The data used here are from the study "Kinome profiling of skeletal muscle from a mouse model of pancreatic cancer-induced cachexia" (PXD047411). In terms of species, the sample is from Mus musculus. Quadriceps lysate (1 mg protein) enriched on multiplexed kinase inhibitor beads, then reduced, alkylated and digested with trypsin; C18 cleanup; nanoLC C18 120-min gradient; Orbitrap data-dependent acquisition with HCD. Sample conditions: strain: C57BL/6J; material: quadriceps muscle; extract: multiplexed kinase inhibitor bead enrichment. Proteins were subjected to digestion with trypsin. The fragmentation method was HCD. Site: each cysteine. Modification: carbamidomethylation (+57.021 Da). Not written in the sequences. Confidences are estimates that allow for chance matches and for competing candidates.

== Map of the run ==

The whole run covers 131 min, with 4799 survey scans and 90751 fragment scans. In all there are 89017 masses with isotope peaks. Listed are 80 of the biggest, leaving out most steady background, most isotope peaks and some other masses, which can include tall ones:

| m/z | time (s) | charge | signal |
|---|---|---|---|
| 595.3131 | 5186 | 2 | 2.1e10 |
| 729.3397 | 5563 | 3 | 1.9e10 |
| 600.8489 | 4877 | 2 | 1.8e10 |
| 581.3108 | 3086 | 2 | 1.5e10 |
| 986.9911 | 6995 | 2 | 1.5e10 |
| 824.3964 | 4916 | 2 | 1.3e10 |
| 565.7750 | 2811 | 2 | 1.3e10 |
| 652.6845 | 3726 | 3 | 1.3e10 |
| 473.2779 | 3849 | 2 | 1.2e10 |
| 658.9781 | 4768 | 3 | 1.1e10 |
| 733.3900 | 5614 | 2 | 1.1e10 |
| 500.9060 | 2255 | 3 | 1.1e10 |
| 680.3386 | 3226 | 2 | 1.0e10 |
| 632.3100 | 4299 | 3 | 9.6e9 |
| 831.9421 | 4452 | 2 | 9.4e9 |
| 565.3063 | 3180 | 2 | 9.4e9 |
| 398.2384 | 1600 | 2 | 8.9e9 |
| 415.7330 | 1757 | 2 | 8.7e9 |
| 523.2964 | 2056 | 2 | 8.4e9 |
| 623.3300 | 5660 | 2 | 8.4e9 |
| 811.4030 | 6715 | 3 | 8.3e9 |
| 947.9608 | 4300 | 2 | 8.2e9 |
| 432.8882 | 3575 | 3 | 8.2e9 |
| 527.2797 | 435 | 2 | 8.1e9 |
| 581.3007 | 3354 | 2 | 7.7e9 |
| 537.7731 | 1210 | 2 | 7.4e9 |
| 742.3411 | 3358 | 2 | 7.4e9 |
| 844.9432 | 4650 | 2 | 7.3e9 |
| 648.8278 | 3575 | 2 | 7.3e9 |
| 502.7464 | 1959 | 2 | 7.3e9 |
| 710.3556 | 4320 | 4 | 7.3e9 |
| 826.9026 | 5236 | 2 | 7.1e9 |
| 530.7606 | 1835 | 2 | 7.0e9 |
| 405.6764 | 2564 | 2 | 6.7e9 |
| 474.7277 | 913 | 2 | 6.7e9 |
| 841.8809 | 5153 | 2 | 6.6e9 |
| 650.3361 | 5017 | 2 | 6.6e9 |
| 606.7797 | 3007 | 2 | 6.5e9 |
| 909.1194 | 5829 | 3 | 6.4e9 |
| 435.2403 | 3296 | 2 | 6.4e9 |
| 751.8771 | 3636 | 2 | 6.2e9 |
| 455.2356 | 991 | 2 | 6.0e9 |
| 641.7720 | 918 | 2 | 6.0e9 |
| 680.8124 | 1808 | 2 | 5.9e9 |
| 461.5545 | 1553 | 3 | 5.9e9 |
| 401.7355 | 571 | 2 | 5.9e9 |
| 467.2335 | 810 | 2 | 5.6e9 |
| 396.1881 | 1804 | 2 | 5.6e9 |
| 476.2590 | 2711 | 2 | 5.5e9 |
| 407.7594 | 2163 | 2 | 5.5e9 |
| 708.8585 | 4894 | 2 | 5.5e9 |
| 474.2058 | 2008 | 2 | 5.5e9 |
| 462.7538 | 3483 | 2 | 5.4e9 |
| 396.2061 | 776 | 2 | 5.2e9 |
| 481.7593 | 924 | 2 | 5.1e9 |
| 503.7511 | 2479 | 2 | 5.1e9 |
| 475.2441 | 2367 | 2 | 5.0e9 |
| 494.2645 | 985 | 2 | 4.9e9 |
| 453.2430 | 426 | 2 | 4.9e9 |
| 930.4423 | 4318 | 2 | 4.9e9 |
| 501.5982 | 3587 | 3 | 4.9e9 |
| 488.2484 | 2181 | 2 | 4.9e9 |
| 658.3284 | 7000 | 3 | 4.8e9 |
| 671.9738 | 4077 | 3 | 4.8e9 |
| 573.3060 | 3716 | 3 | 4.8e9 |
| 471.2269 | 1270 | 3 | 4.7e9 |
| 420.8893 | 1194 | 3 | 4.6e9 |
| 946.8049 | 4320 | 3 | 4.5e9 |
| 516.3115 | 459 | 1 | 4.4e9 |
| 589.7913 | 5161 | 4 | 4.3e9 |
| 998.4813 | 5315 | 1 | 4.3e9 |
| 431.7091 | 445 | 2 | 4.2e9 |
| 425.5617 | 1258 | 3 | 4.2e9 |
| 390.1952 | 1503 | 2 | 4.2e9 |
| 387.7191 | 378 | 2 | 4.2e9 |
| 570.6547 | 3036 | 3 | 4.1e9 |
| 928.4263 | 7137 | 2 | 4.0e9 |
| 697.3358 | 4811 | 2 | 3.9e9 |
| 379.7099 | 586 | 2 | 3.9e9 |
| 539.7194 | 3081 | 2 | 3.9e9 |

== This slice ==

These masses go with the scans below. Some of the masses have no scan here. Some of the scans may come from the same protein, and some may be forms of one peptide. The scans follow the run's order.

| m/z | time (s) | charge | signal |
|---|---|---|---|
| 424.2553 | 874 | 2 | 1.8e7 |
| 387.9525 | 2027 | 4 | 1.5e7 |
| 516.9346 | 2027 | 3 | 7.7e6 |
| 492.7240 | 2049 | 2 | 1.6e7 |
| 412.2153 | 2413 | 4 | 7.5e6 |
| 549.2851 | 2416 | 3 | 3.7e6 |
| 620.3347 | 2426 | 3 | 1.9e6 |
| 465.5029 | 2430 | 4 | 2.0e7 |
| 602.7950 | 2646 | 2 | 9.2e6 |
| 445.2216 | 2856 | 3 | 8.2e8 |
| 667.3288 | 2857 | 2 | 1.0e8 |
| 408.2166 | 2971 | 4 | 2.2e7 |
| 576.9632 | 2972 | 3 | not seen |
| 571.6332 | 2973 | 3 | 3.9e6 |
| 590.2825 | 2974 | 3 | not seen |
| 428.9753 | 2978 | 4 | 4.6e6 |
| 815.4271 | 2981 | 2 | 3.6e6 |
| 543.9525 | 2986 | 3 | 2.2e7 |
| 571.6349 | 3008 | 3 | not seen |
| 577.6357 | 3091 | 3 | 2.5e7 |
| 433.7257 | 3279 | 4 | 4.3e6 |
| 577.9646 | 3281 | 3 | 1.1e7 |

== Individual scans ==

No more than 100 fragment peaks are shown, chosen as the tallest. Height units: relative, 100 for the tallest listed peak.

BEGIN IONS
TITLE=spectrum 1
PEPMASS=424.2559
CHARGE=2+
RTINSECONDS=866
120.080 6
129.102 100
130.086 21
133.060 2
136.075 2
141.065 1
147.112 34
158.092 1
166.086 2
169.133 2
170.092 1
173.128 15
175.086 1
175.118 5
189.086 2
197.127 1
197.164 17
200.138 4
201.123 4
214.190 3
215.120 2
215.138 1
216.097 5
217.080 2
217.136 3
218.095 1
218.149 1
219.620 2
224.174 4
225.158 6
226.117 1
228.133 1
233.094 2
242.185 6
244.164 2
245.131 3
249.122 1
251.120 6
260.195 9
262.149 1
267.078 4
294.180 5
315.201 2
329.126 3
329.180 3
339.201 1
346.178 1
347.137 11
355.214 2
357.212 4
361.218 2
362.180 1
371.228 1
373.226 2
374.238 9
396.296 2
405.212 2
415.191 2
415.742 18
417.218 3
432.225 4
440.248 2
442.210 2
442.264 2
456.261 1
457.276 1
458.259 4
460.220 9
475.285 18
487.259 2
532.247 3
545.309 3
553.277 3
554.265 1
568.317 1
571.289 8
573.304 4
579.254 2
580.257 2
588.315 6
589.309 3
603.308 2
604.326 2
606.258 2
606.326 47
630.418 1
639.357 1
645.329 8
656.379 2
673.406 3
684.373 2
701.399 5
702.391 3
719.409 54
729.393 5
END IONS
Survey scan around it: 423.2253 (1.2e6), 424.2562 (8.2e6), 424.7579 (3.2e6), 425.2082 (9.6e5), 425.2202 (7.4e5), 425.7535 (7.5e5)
Shortlist:
1) KLMTNLK (firm, 99%)
Matched peaks: 129.10 = y1-H2O, 130.09 = y1-NH3, 147.11 = y1, 200.14 = int(NL-CO), 214.19 = a2, 216.10 = int(TN), 217.14 = int(LM-CO), 224.17 = b2-H2O, 225.16 = b2-NH3, 228.13 = int(NL), 233.09 = int(MT), 242.19 = b2, 245.13 = int(LM), 260.20 = y2, 329.13 = int(MTN-H2O), 329.18 = int(TNL), 346.18 = int(LMT), 347.14 = int(MTN), 355.21 = b3-H2O, 357.21 = y3-NH3, 373.23 = b3, 374.24 = y3, 415.74 = parent-NH3^2+, 456.26 = b4-H2O, 457.28 = y4-H2O, 458.26 = y4-NH3, 460.22 = int(LMTN), 475.29 = y4, 571.29 = b5-NH3, 588.32 = b5, 606.33 = y5, 673.41 = a6, 684.37 = b6-NH3, 701.40 = b6, 719.41 = y6

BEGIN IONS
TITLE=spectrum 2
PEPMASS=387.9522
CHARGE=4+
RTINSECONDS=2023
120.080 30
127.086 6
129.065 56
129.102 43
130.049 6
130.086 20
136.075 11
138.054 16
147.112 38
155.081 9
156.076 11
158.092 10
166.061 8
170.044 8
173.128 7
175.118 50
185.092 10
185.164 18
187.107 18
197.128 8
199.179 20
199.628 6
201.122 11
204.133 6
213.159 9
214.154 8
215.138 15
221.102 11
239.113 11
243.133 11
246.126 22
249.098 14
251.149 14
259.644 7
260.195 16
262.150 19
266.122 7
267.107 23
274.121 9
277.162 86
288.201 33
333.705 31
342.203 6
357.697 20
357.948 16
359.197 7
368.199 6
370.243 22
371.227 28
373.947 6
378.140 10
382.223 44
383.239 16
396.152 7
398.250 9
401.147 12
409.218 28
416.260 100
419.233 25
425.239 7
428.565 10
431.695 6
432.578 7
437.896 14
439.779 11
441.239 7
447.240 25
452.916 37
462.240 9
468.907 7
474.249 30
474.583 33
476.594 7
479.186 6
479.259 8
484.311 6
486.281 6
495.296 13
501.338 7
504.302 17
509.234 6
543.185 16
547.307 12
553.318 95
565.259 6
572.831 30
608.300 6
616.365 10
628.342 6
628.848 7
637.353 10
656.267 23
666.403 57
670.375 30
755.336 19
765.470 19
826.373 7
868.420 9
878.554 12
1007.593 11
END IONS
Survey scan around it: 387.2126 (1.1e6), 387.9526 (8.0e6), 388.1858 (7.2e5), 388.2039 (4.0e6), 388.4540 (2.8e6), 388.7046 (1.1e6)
Shortlist:
1) GAM[Oxidation]EHELVLHQLR (firm, 99%)
Matched peaks: 129.07 = b2, 158.09 = y1-NH3, 175.12 = y1, 185.16 = int(LV-CO), 213.16 = int(LV), 215.14 = int(EL-CO), 239.11 = int(EH-CO), 243.13 = int(EL), 249.10 = int(EH-H2O), 251.15 = int(LH), 266.12 = int(HQ), 267.11 = int(EH), 277.16 = y4^2+, 288.20 = y2, 333.71 = y5^2+, 342.20 = int(ELV), 378.14 = int(EHE-H2O), 382.22 = y9^3+, 383.24 = y6^2+, 396.15 = int(EHE), 398.25 = y3-H2O, 416.26 = y3, 425.24 = y10^3+, 439.78 = y7^2+, 474.25 = y11^3+, 474.58 = y11^3+ M+1, 479.26 = int(HELV), 495.30 = y8-H2O^2+, 504.30 = y8^2+, 509.23 = int(EHEL), 543.19 = int(M[Oxidation]EHE), 553.32 = y4, 572.83 = y9^2+, 628.34 = y10-H2O^2+, 628.85 = y10-H2O^2+ M+1, 637.35 = y10^2+, 666.40 = y5, 765.47 = y6, 878.55 = y7, 1007.59 = y8

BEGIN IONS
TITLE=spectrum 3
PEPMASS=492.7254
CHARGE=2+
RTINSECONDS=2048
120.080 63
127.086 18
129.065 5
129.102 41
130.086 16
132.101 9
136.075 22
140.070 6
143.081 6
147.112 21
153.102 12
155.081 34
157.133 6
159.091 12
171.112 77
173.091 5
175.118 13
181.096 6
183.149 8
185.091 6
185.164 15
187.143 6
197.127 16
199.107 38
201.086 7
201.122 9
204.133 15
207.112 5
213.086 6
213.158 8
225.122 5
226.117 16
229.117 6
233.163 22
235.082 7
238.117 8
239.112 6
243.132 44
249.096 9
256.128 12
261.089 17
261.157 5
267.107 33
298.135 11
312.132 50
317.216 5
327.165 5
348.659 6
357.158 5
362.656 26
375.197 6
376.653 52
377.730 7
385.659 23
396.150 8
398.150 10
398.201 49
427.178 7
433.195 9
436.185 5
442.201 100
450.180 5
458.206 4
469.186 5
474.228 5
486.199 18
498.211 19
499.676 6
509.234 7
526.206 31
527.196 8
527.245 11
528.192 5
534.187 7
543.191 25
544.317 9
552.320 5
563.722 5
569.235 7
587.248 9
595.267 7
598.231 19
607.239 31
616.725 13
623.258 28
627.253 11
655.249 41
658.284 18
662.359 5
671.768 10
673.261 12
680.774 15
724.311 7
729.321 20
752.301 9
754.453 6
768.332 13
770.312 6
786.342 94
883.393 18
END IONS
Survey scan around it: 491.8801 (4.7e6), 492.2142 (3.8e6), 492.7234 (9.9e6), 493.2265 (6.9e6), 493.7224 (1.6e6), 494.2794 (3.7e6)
Shortlist:
1) TPGAMEHEL (firm, 99%)
Matched peaks: 132.10 = y1, 171.11 = a2, 181.10 = b2-H2O, 199.11 = b2, 226.12 = int(PGA), 238.12 = b3-H2O, 243.13 = y2-H2O, 256.13 = b3, 327.17 = b4, 357.16 = int(PGAM), 362.66 = b7^2+, 396.15 = int(EHE), 398.15 = int(MEH), 398.20 = y3, 427.18 = b8^2+, 433.20 = y8-H2O^2+, 442.20 = y8^2+, 458.21 = b5, 469.19 = int(AMEH), 486.20 = int(PGAME), 509.23 = y4-H2O, 527.25 = y4, 569.24 = b6-H2O, 587.25 = b6, 623.26 = int(PGAMEH), 658.28 = y5, 724.31 = b7, 729.32 = y6, 768.33 = y7-H2O, 786.34 = y7, 883.39 = y8

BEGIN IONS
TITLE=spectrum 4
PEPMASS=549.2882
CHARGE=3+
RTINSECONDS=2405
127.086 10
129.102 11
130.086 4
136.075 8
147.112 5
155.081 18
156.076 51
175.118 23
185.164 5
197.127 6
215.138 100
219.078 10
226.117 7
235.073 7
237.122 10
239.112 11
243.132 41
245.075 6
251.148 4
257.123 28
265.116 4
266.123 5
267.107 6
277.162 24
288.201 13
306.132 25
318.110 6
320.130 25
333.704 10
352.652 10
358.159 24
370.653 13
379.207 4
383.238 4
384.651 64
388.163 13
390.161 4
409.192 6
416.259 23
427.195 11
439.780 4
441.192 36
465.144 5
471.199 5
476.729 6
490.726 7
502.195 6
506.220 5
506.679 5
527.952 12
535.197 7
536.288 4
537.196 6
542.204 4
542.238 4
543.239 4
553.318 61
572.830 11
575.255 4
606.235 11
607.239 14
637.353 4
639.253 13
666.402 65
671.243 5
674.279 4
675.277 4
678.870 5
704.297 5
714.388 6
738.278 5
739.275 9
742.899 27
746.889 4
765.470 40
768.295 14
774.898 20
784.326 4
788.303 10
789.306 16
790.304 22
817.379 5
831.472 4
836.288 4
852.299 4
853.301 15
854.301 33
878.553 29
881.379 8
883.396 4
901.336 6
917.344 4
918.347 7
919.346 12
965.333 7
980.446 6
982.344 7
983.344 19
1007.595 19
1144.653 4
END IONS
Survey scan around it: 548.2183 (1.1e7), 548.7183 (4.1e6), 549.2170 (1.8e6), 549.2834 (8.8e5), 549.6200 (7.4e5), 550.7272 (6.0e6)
Against scan 2, the neutral mass is about 97.06 Da heavier. Shared peaks include scan 2's y5^2+, y6, y6^2+, y7, y7^2+, y8, y9^2+ and y10^2+.
Shortlist:
1) PGAM[Oxidation]EHELVLHQLR (firm, 99%)
Matched peaks: 127.09 = a2, 155.08 = b2, 175.12 = y1, 215.14 = int(EL-CO), 219.08 = int(AM[Oxidation]), 226.12 = b3, 239.11 = int(EH-CO), 243.13 = int(EL), 251.15 = int(LH), 266.12 = int(HQ), 267.11 = int(EH), 277.16 = y4^2+, 288.20 = y2, 320.13 = b6^2+, 333.70 = y5^2+, 379.21 = int(LHQ), 383.24 = y6^2+, 384.65 = b7^2+, 416.26 = y3, 439.78 = y7^2+, 441.19 = b8^2+, 490.73 = b9^2+, 502.20 = b5, 527.95 = parent-CH4SO^3+, 536.29 = y4-NH3, 553.32 = y4, 572.83 = y9^2+, 575.26 = b6-CH4SO, 637.35 = y10^2+, 639.25 = b6, 666.40 = y5, 704.30 = b7-CH4SO, 742.90 = y13-CH4SO^2+, 765.47 = y6, 768.30 = b7, 774.90 = y13^2+, 817.38 = b8-CH4SO, 878.55 = y7, 881.38 = b8, 980.45 = b9, 1007.60 = y8, 1144.65 = y9

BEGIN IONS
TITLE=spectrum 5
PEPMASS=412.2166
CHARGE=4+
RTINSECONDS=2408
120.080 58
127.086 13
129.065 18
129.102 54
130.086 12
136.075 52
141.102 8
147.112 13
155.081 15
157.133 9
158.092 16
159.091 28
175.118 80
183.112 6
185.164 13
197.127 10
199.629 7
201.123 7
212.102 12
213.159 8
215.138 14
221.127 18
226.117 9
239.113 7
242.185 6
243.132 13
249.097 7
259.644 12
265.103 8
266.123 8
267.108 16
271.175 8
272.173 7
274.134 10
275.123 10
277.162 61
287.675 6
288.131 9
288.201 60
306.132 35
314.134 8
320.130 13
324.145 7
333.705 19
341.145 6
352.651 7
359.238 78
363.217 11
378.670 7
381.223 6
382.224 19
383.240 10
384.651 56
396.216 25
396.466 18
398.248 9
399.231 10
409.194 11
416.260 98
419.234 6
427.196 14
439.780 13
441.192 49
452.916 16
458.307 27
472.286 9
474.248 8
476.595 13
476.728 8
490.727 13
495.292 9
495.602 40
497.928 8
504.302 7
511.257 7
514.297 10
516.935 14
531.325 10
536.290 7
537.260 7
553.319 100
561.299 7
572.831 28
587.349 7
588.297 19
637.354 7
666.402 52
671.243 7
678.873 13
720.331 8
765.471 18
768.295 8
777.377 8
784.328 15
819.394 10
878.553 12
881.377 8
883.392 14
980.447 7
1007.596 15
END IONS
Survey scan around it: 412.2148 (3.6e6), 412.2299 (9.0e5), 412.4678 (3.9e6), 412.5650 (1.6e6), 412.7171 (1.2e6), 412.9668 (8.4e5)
Same neutral mass as scan 4, in a different charge state and at about the same time. The peaks in common include that scan's y5^2+, y6, y6^2+, y7, y7^2+, y8, y9^2+ and y10^2+.
Shortlist:
1) PGAM[Oxidation]EHELVLHQLR (good, 90%)
2) P[Oxidation]GAMEHELVLHQLR (speculative, 10%)
Too few site-determining ions to place the modification firmly.
Matched peaks (top candidate): 127.09 = a2, 129.07 = int(GA), 155.08 = b2, 158.09 = y1-NH3, 175.12 = y1, 185.16 = int(LV-CO), 213.16 = int(LV), 215.14 = int(EL-CO), 226.12 = b3, 239.11 = int(EH-CO), 243.13 = int(EL), 249.10 = int(EH-H2O), 266.12 = int(HQ), 267.11 = int(EH), 271.18 = y2-NH3, 277.16 = y4^2+, 288.20 = y2, 320.13 = b6^2+, 333.71 = y5^2+, 382.22 = y9^3+, 383.24 = y6^2+, 384.65 = b7^2+, 396.22 = parent-CH4SO^4+, 396.47 = parent-CH4SO^4+ M+1, 398.25 = y3-H2O, 399.23 = y3-NH3, 416.26 = y3, 439.78 = y7^2+, 441.19 = b8^2+, 474.25 = y11^3+, 490.73 = b9^2+, 495.29 = y8-H2O^2+, 497.93 = y12^3+, 504.30 = y8^2+, 516.94 = y13^3+, 536.29 = y4-NH3, 553.32 = y4, 572.83 = y9^2+, 637.35 = y10^2+, 666.40 = y5, 765.47 = y6, 768.30 = b7, 878.55 = y7, 881.38 = b8, 980.45 = b9, 1007.60 = y8

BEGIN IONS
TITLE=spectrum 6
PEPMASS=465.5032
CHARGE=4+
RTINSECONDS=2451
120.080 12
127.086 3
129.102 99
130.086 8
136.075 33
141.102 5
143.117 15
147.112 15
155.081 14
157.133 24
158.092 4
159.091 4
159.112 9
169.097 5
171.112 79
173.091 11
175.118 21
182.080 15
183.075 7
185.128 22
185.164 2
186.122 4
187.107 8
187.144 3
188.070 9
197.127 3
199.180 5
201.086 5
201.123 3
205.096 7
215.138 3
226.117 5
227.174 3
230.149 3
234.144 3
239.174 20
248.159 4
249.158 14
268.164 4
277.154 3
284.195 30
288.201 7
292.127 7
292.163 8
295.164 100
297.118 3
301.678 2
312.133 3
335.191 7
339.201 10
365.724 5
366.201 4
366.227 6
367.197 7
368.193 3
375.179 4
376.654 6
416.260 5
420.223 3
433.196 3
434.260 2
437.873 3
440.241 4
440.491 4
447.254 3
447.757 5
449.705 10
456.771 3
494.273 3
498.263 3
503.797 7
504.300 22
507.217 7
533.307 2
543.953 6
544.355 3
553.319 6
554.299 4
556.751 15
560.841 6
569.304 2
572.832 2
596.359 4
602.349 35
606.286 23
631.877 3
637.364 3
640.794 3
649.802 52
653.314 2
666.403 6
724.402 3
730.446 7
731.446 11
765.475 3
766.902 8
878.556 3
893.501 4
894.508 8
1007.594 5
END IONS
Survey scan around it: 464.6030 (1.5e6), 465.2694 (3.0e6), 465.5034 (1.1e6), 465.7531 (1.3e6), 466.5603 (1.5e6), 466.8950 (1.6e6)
Against scan 4, this peptide measures about 213.14 Da heavier. The peaks in common include scan 4's y2, y3, y4, y5, y6, y7, y8 and y9^2+.
Shortlist:
1) KTPGAMEHELVLHQLR (good, 90%)
Matched peaks: 158.09 = y1-NH3, 175.12 = y1, 230.15 = b2, 288.20 = y2, 367.20 = b4-NH3, 416.26 = y3, 504.30 = y8^2+, 543.95 = y14^3+, 553.32 = y4, 572.83 = y9^2+, 666.40 = y5, 765.48 = y6, 766.90 = y13^2+, 878.56 = y7, 1007.59 = y8

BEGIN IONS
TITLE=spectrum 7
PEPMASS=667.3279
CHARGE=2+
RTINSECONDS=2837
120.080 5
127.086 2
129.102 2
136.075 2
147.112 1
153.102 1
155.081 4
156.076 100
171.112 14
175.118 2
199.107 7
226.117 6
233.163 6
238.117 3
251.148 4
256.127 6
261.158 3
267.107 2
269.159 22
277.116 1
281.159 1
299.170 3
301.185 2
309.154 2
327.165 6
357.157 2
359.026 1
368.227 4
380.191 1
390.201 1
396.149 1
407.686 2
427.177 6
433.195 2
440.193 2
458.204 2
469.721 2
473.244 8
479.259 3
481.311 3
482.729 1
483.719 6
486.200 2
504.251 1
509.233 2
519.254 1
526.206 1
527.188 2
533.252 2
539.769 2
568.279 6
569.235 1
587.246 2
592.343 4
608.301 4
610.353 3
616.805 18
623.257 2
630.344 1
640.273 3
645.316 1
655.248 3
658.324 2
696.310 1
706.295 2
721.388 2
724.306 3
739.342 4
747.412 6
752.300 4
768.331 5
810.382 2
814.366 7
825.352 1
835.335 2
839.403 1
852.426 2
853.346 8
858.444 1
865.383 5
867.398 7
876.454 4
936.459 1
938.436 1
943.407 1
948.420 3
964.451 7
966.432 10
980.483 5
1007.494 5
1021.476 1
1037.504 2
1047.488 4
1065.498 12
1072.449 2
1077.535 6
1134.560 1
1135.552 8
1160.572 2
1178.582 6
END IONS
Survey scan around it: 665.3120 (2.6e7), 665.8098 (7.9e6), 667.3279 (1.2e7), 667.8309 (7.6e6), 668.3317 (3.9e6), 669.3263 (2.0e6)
Relative to scan 3, the neutral mass is about 349.21 Da heavier. The peaks in common include that scan's b2, b3, b4, b5, b6, b7 and b8^2+. Shifted by that mass: that scan's y1 to 481.31 (y4 here), y3 to 747.41 (y6 here), y4 to 876.45 (y7 here), y5 to 1007.49 (y8 here), y7 to 1135.55 (y10 here).
Shortlist:
1) TPGAMEHELVLH (firm, 99%)
Matched peaks: 127.09 = int(PG-CO), 155.08 = int(PG), 156.08 = y1, 171.11 = a2, 199.11 = b2, 226.12 = int(PGA), 238.12 = b3-H2O, 251.15 = y2-H2O, 256.13 = b3, 267.11 = int(EH), 269.16 = y2, 299.17 = a4, 309.15 = b4-H2O, 327.17 = b4, 357.16 = int(PGAM), 368.23 = y3, 380.19 = int(HEL), 396.15 = int(EHE), 427.18 = b8^2+, 440.19 = b5-H2O, 458.20 = b5, 479.26 = int(HELV), 481.31 = y4, 483.72 = b9^2+, 486.20 = int(PGAME), 504.25 = y8^2+, 509.23 = int(EHEL), 527.19 = int(MEHE), 533.25 = b10^2+, 539.77 = y9^2+, 568.28 = y10^2+, 569.24 = b6-H2O, 587.25 = b6, 592.34 = y5-H2O, 610.35 = y5, 616.81 = y11^2+, 623.26 = int(PGAMEH), 658.32 = parent-H2O^2+, 696.31 = a7, 706.30 = b7-H2O, 724.31 = b7, 747.41 = y6, 825.35 = a8, 835.34 = b8-H2O, 853.35 = b8, 858.44 = y7-H2O, 876.45 = y7, 938.44 = a9, 948.42 = b9-H2O, 966.43 = b9, 1007.49 = y8, 1037.50 = a10, 1047.49 = b10-H2O, 1065.50 = b10, 1135.55 = y10, 1160.57 = b11-H2O, 1178.58 = b11

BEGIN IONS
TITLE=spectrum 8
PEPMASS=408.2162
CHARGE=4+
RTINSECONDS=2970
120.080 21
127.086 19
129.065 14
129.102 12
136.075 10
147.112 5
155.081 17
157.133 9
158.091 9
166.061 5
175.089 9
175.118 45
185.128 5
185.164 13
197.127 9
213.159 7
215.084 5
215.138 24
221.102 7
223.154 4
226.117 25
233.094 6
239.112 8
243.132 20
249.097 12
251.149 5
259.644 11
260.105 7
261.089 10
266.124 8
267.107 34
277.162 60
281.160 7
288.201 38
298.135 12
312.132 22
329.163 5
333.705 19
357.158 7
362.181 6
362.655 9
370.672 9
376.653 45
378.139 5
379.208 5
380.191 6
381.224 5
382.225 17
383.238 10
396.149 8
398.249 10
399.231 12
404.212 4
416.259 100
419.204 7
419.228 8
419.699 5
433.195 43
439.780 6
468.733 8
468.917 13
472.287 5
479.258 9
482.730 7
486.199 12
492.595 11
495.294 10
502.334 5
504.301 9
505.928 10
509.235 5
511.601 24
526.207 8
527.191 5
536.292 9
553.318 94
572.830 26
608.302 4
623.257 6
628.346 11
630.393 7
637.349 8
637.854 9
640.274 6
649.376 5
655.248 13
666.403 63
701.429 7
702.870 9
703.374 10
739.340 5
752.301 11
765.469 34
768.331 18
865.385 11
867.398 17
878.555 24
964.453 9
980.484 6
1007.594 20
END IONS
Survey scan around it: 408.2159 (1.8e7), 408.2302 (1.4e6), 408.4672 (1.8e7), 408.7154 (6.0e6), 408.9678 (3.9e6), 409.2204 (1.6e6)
Compared with scan 5, this peptide measures about 16.00 Da lighter. Shared peaks include that scan's y6^2+, y7, y7^2+, y8, y8^2+, y9^2+, y9^3+ and y10^2+. Moved by the same mass, divided by the ion's charge: that scan's b6^2+ to 312.13, b7 to 752.30, b7^2+ to 376.65, b8 to 865.39, b8^2+ to 433.20.
Shortlist:
1) PGAMEHELVLHQLR (firm, 99%)
Matched peaks: 127.09 = a2, 129.07 = int(GA), 155.08 = b2, 158.09 = y1-NH3, 175.12 = y1, 185.16 = int(LV-CO), 213.16 = int(LV), 215.14 = int(EL-CO), 223.15 = int(LH-CO), 226.12 = b3, 233.09 = int(ME-CO), 239.11 = int(EH-CO), 243.13 = int(EL), 249.10 = int(EH-H2O), 251.15 = int(LH), 260.11 = int(GAM), 261.09 = int(ME), 266.12 = int(HQ), 267.11 = int(EH), 277.16 = y4^2+, 288.20 = y2, 312.13 = b6^2+, 329.16 = a4, 333.71 = y5^2+, 357.16 = b4, 362.18 = int(HEL-H2O), 376.65 = b7^2+, 378.14 = int(EHE-H2O), 379.21 = int(LHQ), 380.19 = int(HEL), 382.23 = y9^3+, 383.24 = y6^2+, 396.15 = int(EHE), 398.25 = y3-H2O, 399.23 = y3-NH3, 416.26 = y3, 433.20 = b8^2+, 439.78 = y7^2+, 468.92 = y11^3+, 479.26 = int(HELV), 482.73 = b9^2+, 486.20 = b5, 492.60 = y12^3+, 495.29 = y8-H2O^2+, 504.30 = y8^2+, 509.24 = int(EHEL), 511.60 = y13^3+, 527.19 = int(MEHE), 536.29 = y4-NH3, 553.32 = y4, 572.83 = y9^2+, 623.26 = b6, 628.35 = y10-H2O^2+, 637.35 = y10^2+, 637.85 = y10^2+ M+1, 649.38 = y5-NH3, 666.40 = y5, 702.87 = y11^2+, 703.37 = y11^2+ M+1, 752.30 = b7, 765.47 = y6, 865.39 = b8, 878.56 = y7, 964.45 = b9, 1007.59 = y8

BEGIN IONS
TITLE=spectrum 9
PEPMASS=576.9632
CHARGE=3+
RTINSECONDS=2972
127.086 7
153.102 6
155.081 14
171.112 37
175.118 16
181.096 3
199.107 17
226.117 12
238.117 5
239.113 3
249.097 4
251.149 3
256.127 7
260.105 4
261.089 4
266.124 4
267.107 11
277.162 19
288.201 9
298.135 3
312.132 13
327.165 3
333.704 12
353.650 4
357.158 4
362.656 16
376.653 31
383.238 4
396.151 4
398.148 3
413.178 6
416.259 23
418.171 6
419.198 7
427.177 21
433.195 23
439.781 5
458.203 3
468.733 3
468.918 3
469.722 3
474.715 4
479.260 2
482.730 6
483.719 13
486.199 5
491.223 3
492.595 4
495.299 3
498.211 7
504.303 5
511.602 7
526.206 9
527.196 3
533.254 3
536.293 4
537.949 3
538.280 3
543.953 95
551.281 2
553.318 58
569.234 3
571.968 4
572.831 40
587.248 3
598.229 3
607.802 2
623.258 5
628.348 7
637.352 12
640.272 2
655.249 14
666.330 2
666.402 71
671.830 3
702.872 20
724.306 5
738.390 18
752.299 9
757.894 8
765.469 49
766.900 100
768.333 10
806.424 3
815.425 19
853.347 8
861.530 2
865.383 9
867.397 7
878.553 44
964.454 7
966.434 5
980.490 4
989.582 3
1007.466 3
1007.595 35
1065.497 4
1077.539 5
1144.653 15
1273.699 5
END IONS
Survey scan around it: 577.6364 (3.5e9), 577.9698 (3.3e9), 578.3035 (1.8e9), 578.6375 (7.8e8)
Shortlist: not identified

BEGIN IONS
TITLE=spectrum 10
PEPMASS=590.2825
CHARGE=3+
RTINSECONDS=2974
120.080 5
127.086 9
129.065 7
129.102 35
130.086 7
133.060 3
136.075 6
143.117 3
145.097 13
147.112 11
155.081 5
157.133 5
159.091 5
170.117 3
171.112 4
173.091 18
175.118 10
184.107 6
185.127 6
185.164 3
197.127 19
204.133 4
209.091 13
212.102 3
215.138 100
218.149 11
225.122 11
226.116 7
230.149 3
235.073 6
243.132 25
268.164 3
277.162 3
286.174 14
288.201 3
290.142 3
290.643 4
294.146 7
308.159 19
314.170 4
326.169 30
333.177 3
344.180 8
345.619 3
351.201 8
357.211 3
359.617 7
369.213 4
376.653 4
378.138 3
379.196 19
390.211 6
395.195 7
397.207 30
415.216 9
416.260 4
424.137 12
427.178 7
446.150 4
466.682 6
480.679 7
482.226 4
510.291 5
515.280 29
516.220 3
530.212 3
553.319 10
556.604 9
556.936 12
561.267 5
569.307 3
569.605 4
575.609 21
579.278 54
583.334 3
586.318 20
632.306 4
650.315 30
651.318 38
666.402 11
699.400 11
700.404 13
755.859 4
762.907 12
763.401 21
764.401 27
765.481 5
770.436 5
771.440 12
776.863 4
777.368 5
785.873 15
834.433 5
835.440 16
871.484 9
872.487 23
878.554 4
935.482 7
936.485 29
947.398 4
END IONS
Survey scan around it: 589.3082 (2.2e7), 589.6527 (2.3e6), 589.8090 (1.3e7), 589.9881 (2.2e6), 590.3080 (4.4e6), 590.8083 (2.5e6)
Shortlist:
1) TPGAMEHELVLHQLR with a calcium ion in place of two protons (+37.947 Da) (unlocalised) (tentative, 40%)
Matched peaks: 171.11 = a2, 175.12 = y1, 277.16 = y4^2+, 288.20 = y2, 416.26 = y3, 446.15 = b8^2+, 553.32 = y4, 556.60 = y14^3+, 556.94 = y14^3+ M+1, 666.40 = y5, 776.86 = y13-H2O^2+, 777.37 = y13-NH3^2+, 785.87 = y13^2+, 878.55 = y7

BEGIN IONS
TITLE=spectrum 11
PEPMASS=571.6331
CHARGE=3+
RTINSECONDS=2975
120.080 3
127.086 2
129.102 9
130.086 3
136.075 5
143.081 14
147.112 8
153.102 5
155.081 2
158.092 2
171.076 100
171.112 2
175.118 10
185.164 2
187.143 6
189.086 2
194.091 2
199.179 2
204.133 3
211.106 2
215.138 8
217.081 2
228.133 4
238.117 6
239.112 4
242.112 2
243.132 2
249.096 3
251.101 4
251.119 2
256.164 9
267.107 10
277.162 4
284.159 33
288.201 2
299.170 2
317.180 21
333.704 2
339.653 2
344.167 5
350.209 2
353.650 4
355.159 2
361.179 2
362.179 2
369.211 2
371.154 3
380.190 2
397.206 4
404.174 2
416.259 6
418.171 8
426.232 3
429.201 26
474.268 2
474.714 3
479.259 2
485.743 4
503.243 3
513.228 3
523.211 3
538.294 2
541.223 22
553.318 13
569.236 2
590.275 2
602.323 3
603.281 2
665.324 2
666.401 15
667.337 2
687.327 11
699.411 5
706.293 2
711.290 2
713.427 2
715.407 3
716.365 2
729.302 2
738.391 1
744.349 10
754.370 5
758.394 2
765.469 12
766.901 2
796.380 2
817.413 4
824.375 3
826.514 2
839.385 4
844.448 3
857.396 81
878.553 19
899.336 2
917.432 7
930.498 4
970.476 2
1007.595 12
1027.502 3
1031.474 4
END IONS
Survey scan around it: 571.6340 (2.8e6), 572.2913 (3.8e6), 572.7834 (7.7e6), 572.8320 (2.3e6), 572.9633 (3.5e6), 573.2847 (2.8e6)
Compared with scan 8, the neutral mass is about 83.04 Da heavier. The two peak together, so the shorter may have broken off the longer in the ion source. Recurring here: scan 8's y3, y4, y4^2+, y5, y5^2+, y6, y7 and y8. Moved by the same mass, divided by the ion's charge: that scan's b2 to 238.12 (b3 here), b5 to 569.24 (b6 here), b6 to 706.29 (b7 here), b6^2+ to 353.65 (b7^2+ here), b7^2+ to 418.17 (b8^2+ here).
Shortlist:
1) T[Dehydrated]PGAMEHELVLHQLR (good, 85%)
Matched peaks: 153.10 = a2, 158.09 = y1-NH3, 175.12 = y1, 238.12 = b3, 277.16 = y4^2+, 288.20 = y2, 333.70 = y5^2+, 353.65 = b7^2+, 416.26 = y3, 418.17 = b8^2+, 474.71 = b9^2+, 553.32 = y4, 569.24 = b6, 666.40 = y5, 706.29 = b7, 738.39 = y12^2+, 758.39 = y13-NH3^2+, 765.47 = y6, 766.90 = y13^2+, 878.55 = y7, 1007.60 = y8

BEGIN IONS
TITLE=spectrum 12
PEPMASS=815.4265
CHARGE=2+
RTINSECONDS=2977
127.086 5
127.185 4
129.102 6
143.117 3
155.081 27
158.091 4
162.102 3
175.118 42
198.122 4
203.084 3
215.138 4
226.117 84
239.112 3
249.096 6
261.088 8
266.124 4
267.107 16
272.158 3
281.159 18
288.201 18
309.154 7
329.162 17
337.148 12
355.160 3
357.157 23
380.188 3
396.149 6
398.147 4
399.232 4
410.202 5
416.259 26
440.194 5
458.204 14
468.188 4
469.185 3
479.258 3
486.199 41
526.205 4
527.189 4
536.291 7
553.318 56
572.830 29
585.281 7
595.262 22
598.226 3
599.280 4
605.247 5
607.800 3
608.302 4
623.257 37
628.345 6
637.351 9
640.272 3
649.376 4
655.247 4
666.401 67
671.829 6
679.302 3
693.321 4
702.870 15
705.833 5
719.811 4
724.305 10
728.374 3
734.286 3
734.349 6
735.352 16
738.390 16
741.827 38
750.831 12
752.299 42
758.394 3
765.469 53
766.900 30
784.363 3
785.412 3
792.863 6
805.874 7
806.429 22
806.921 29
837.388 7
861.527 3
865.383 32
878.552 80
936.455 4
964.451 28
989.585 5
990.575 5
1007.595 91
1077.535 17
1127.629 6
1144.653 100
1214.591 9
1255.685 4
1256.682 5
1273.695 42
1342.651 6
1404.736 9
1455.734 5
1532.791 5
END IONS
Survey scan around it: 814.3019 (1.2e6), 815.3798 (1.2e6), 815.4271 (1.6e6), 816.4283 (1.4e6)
The same neutral mass as scan 8, at another charge and at about the same time. The peaks in common include scan 8's y4, y5, y6, y7, y8, y9^2+, y10^2+ and y11^2+.
Shortlist:
1) PGAMEHELVLHQLR (firm, 99%)
Matched peaks: 127.09 = a2, 155.08 = b2, 158.09 = y1-NH3, 175.12 = y1, 198.12 = a3, 203.08 = int(AM), 226.12 = b3, 239.11 = int(EH-CO), 249.10 = int(EH-H2O), 261.09 = int(ME), 266.12 = int(HQ), 267.11 = int(EH), 288.20 = y2, 329.16 = a4, 357.16 = b4, 380.19 = int(HEL), 396.15 = int(EHE), 398.15 = int(MEH), 399.23 = y3-NH3, 416.26 = y3, 458.20 = a5, 468.19 = b5-H2O, 469.19 = int(AMEH), 479.26 = int(HELV), 486.20 = b5, 527.19 = int(MEHE), 536.29 = y4-NH3, 553.32 = y4, 572.83 = y9^2+, 595.26 = a6, 605.25 = b6-H2O, 607.80 = b11^2+, 608.30 = b11^2+ M+1, 623.26 = b6, 628.35 = y10-H2O^2+, 637.35 = y10^2+, 649.38 = y5-NH3, 666.40 = y5, 671.83 = b12^2+, 702.87 = y11^2+, 724.31 = a7, 728.37 = b13^2+, 734.29 = b7-H2O, 738.39 = y12^2+, 752.30 = b7, 758.39 = y13-NH3^2+, 765.47 = y6, 766.90 = y13^2+, 837.39 = a8, 861.53 = y7-NH3, 865.38 = b8, 878.55 = y7, 936.46 = a9, 964.45 = b9, 989.59 = y8-H2O, 990.58 = y8-NH3, 1007.60 = y8, 1077.54 = b10, 1127.63 = y9-NH3, 1144.65 = y9, 1214.59 = b11, 1255.69 = y10-H2O, 1256.68 = y10-H2O M+1, 1273.70 = y10, 1342.65 = b12, 1404.74 = y11, 1455.73 = b13, 1532.79 = y13

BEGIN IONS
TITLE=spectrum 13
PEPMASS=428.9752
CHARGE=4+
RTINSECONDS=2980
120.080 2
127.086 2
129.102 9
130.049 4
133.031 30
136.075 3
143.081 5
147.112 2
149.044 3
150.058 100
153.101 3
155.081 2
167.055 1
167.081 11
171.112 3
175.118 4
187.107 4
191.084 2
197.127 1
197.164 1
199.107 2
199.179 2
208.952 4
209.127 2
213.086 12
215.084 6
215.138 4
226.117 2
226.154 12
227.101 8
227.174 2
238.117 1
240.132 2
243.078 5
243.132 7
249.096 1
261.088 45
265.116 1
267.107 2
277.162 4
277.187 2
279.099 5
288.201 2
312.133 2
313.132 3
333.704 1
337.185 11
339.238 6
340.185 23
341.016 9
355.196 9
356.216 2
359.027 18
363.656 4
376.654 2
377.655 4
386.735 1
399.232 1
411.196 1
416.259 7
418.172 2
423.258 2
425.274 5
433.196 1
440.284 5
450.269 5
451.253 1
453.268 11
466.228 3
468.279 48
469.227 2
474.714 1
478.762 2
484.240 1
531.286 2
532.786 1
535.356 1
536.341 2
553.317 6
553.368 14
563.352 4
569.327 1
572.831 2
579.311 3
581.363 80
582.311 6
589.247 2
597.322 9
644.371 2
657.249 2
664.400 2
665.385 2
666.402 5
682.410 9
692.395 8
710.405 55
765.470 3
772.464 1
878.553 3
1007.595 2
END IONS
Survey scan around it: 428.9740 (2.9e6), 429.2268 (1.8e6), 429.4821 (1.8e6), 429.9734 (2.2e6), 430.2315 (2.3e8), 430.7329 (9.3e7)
Shortlist:
1) TPGAME[Dehydrated]HELVLHQLR (speculative, 20%)
2) T[Dehydrated]PGAMEHELVLHQLR (speculative, 15%)
Too few site-determining ions to place the modification firmly.
Matched peaks (top candidate): 171.11 = a2, 175.12 = y1, 199.11 = b2, 238.12 = b3-H2O, 277.16 = y4^2+, 288.20 = y2, 333.70 = y5^2+, 399.23 = y3-NH3, 416.26 = y3, 418.17 = b8^2+, 474.71 = b9^2+, 553.32 = y4, 572.83 = y9^2+, 666.40 = y5, 765.47 = y6, 878.55 = y7, 1007.60 = y8

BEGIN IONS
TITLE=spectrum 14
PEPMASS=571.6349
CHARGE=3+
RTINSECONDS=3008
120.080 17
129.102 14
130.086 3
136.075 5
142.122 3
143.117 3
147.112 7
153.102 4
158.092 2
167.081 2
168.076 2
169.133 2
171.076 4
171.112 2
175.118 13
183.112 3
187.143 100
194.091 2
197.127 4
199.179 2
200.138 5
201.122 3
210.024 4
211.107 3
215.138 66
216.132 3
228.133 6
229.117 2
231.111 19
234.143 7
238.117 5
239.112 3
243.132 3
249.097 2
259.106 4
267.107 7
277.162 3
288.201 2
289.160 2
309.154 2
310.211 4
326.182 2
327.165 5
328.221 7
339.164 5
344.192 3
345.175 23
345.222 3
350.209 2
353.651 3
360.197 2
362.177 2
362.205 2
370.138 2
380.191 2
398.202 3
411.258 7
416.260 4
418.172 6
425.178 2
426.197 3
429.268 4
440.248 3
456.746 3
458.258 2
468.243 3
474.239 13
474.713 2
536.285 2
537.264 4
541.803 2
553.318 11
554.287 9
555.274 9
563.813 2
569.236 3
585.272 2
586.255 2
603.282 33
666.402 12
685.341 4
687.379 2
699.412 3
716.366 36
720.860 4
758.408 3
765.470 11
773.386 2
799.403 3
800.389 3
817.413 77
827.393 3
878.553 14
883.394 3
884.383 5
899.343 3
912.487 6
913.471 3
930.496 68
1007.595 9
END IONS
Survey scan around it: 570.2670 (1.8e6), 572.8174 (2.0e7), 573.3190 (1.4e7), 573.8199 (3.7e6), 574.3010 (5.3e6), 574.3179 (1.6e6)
Shortlist:
1) TPGAME[Dehydrated]HELVLHQLR (speculative, 25%)
2) T[Dehydrated]PGAMEHELVLHQLR (speculative, 10%)
Too few site-determining ions to place the modification firmly.
Matched peaks (top candidate): 158.09 = y1-NH3, 171.11 = a2, 175.12 = y1, 228.13 = a3, 238.12 = b3-H2O, 277.16 = y4^2+, 288.20 = y2, 309.15 = b4-H2O, 327.17 = b4, 353.65 = b7^2+, 416.26 = y3, 418.17 = b8^2+, 474.71 = b9^2+, 553.32 = y4, 569.24 = b6, 666.40 = y5, 765.47 = y6, 878.55 = y7, 1007.60 = y8

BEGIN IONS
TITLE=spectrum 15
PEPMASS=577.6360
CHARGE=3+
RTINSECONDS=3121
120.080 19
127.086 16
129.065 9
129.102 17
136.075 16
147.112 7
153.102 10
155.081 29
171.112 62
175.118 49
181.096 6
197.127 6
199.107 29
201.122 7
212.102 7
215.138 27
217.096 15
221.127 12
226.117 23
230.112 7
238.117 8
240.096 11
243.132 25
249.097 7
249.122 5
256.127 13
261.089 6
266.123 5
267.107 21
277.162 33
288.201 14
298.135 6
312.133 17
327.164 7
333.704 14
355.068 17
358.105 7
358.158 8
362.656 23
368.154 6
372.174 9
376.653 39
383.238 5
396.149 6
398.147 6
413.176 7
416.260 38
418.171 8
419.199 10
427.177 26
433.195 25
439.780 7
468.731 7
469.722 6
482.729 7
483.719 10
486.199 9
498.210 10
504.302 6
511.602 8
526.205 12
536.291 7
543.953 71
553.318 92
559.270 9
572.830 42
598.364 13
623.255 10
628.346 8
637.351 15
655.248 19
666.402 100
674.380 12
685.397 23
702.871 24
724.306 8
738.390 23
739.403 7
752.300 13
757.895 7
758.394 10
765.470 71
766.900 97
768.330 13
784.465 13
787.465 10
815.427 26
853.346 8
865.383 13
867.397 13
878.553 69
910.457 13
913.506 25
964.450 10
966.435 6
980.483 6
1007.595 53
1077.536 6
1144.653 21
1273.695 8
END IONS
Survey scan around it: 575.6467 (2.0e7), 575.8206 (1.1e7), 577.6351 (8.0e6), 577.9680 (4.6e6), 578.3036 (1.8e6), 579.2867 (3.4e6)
Compared with scan 11, the neutral mass is about 18.01 Da heavier. The peaks in common include that scan's y4^2+, y5, y5^2+, y6, y7, y8, y12^2+ and y13^2+. Shifted by that mass, divided by the ion's charge: scan 11's b3 to 256.13, b7 to 724.31, b7^2+ to 362.66, b8^2+ to 427.18, b9^2+ to 483.72.
Shortlist:
1) TPGAMEHELVLHQLR (firm, 99%)
Matched peaks: 127.09 = int(PG-CO), 129.07 = int(GA), 155.08 = int(PG), 171.11 = a2, 175.12 = y1, 181.10 = b2-H2O, 199.11 = b2, 215.14 = int(EL-CO), 226.12 = int(PGA), 238.12 = b3-H2O, 243.13 = int(EL), 249.10 = int(EH-H2O), 256.13 = b3, 261.09 = int(ME), 266.12 = int(HQ), 267.11 = int(EH), 277.16 = y4^2+, 288.20 = y2, 327.16 = b4, 333.70 = y5^2+, 362.66 = b7^2+, 383.24 = y6^2+, 396.15 = int(EHE), 398.15 = int(MEH), 416.26 = y3, 418.17 = b8-H2O^2+, 427.18 = b8^2+, 439.78 = y7^2+, 483.72 = b9^2+, 486.20 = int(PGAME), 504.30 = y8^2+, 511.60 = y13^3+, 536.29 = y4-NH3, 543.95 = y14^3+, 553.32 = y4, 572.83 = y9^2+, 623.26 = int(PGAMEH), 628.35 = y10-H2O^2+, 637.35 = y10^2+, 666.40 = y5, 702.87 = y11^2+, 724.31 = b7, 738.39 = y12^2+, 757.90 = y13-H2O^2+, 758.39 = y13-NH3^2+, 765.47 = y6, 766.90 = y13^2+, 815.43 = y14^2+, 853.35 = b8, 878.55 = y7, 966.44 = b9, 1007.60 = y8, 1144.65 = y9, 1273.70 = y10

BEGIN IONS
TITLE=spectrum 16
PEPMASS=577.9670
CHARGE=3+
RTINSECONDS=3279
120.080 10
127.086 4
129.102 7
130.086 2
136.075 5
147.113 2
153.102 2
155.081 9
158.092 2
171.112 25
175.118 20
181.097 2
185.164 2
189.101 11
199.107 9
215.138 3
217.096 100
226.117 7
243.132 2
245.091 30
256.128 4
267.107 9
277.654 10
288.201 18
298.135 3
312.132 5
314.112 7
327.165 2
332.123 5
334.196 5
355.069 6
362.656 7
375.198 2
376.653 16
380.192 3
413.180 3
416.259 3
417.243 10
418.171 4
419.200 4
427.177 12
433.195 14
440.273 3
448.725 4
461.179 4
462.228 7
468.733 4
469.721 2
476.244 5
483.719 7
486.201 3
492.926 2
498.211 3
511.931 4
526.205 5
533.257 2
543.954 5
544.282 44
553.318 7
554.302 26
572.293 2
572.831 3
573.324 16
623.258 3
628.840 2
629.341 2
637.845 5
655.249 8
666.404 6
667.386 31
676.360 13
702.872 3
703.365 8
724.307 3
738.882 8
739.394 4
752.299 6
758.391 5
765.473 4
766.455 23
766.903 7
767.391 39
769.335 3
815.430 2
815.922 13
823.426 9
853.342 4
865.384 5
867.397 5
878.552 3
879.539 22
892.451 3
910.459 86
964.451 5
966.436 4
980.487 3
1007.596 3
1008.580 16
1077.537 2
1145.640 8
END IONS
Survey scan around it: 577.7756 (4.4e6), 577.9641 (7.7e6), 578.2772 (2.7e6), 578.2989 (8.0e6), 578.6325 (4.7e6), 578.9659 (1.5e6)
Compared with scan 15, this peptide measures about 0.99 Da heavier. The peaks in common include that scan's b7, b7^2+, b8, b8^2+, b9, b9^2+, y1 and y2. Shifted by that mass, divided by the ion's charge: scan 15's y3 to 417.24, y4 to 554.30, y4^2+ to 277.65, y5 to 667.39, y5^2+ to 334.20.
Shortlist:
1) TPGAMEHELVLHQ[Deamidated]LR (firm, 98%)
Matched peaks: 127.09 = int(PG-CO), 155.08 = int(PG), 158.09 = y1-NH3, 171.11 = a2, 175.12 = y1, 181.10 = b2-H2O, 199.11 = b2, 215.14 = int(EL-CO), 226.12 = int(PGA), 243.13 = int(EL), 256.13 = b3, 267.11 = int(EH), 277.65 = y4^2+, 288.20 = y2, 327.17 = b4, 334.20 = y5^2+, 362.66 = b7^2+, 380.19 = int(HEL), 417.24 = y3, 418.17 = b8-H2O^2+, 427.18 = b8^2+, 440.27 = y7^2+, 483.72 = b9^2+, 486.20 = int(PGAME), 492.93 = y12^3+, 511.93 = y13^3+, 533.26 = b10^2+, 544.28 = y14^3+, 554.30 = y4, 572.29 = parent-NH3^3+, 573.32 = y9^2+, 623.26 = int(PGAMEH), 628.84 = y10-H2O^2+, 629.34 = y10-H2O^2+ M+1, 637.85 = y10^2+, 667.39 = y5, 703.37 = y11^2+, 724.31 = b7, 738.88 = y12^2+, 758.39 = y13-H2O^2+, 766.46 = y6, 767.39 = y13^2+, 815.92 = y14^2+, 853.34 = b8, 879.54 = y7, 966.44 = b9, 1008.58 = y8, 1145.64 = y9

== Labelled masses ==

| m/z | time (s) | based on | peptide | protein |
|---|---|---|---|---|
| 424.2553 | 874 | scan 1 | KLMTNLK | Myh4 (or a close relative) |
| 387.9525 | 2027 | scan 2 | GAM[Oxidation]EHELVLHQLR | Myh4 (or a close relative) |
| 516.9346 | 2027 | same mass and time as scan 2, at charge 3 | GAM[Oxidation]EHELVLHQLR | Myh4 (or a close relative) |
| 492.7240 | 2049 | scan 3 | TPGAMEHEL | Myh4 (or a close relative) |
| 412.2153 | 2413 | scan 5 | PGAM[Oxidation]EHELVLHQLR (site uncertain) | Myh4 (or a close relative) |
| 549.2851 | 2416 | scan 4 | PGAM[Oxidation]EHELVLHQLR | Myh4 (or a close relative) |
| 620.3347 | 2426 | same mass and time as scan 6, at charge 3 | KTPGAMEHELVLHQLR | Myh4 (or a close relative) |
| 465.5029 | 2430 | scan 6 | KTPGAMEHELVLHQLR | Myh4 (or a close relative) |
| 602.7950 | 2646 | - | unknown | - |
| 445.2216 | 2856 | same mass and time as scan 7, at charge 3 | TPGAMEHELVLH | Myh4 (or a close relative) |
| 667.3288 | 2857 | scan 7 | TPGAMEHELVLH | Myh4 (or a close relative) |
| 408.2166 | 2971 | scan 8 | PGAMEHELVLHQLR | Myh4 (or a close relative) |
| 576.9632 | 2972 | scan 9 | unknown | - |
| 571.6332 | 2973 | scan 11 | T[Dehydrated]PGAMEHELVLHQLR | Myh4 (or a close relative) |
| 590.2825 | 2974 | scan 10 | TPGAMEHELVLHQLR plus a calcium ion in place of two protons (+37.947 Da), site not determined (only a guess) | Myh4 (or a close relative), if the peptide is right |
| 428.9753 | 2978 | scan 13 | TPGAME[Dehydrated]HELVLHQLR (only a guess) | Myh4 (or a close relative), if the peptide is right |
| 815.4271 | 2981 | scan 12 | PGAMEHELVLHQLR | Myh4 (or a close relative) |
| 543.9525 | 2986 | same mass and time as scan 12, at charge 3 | PGAMEHELVLHQLR | Myh4 (or a close relative) |
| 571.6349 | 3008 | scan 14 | TPGAME[Dehydrated]HELVLHQLR (only a guess) | Myh4 (or a close relative), if the peptide is right |
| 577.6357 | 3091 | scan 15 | TPGAMEHELVLHQLR | Myh4 (or a close relative) |
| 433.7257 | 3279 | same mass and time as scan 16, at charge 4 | TPGAMEHELVLHQ[Deamidated]LR | Myh4 (or a close relative) |
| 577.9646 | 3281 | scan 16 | TPGAMEHELVLHQ[Deamidated]LR | Myh4 (or a close relative) |

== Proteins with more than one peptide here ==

- Scans 1, 2, 3, 4, 5, 6, 7, 8, 11, 12, 15 and 16: 7 peptides of Myosin-4 (Myh4, Q5SX39). These scans cover residues 661-667 and 683-698 of its 1939 residues. Each could also come from a close relative. Scans 10, 13 and 14 may belong here too.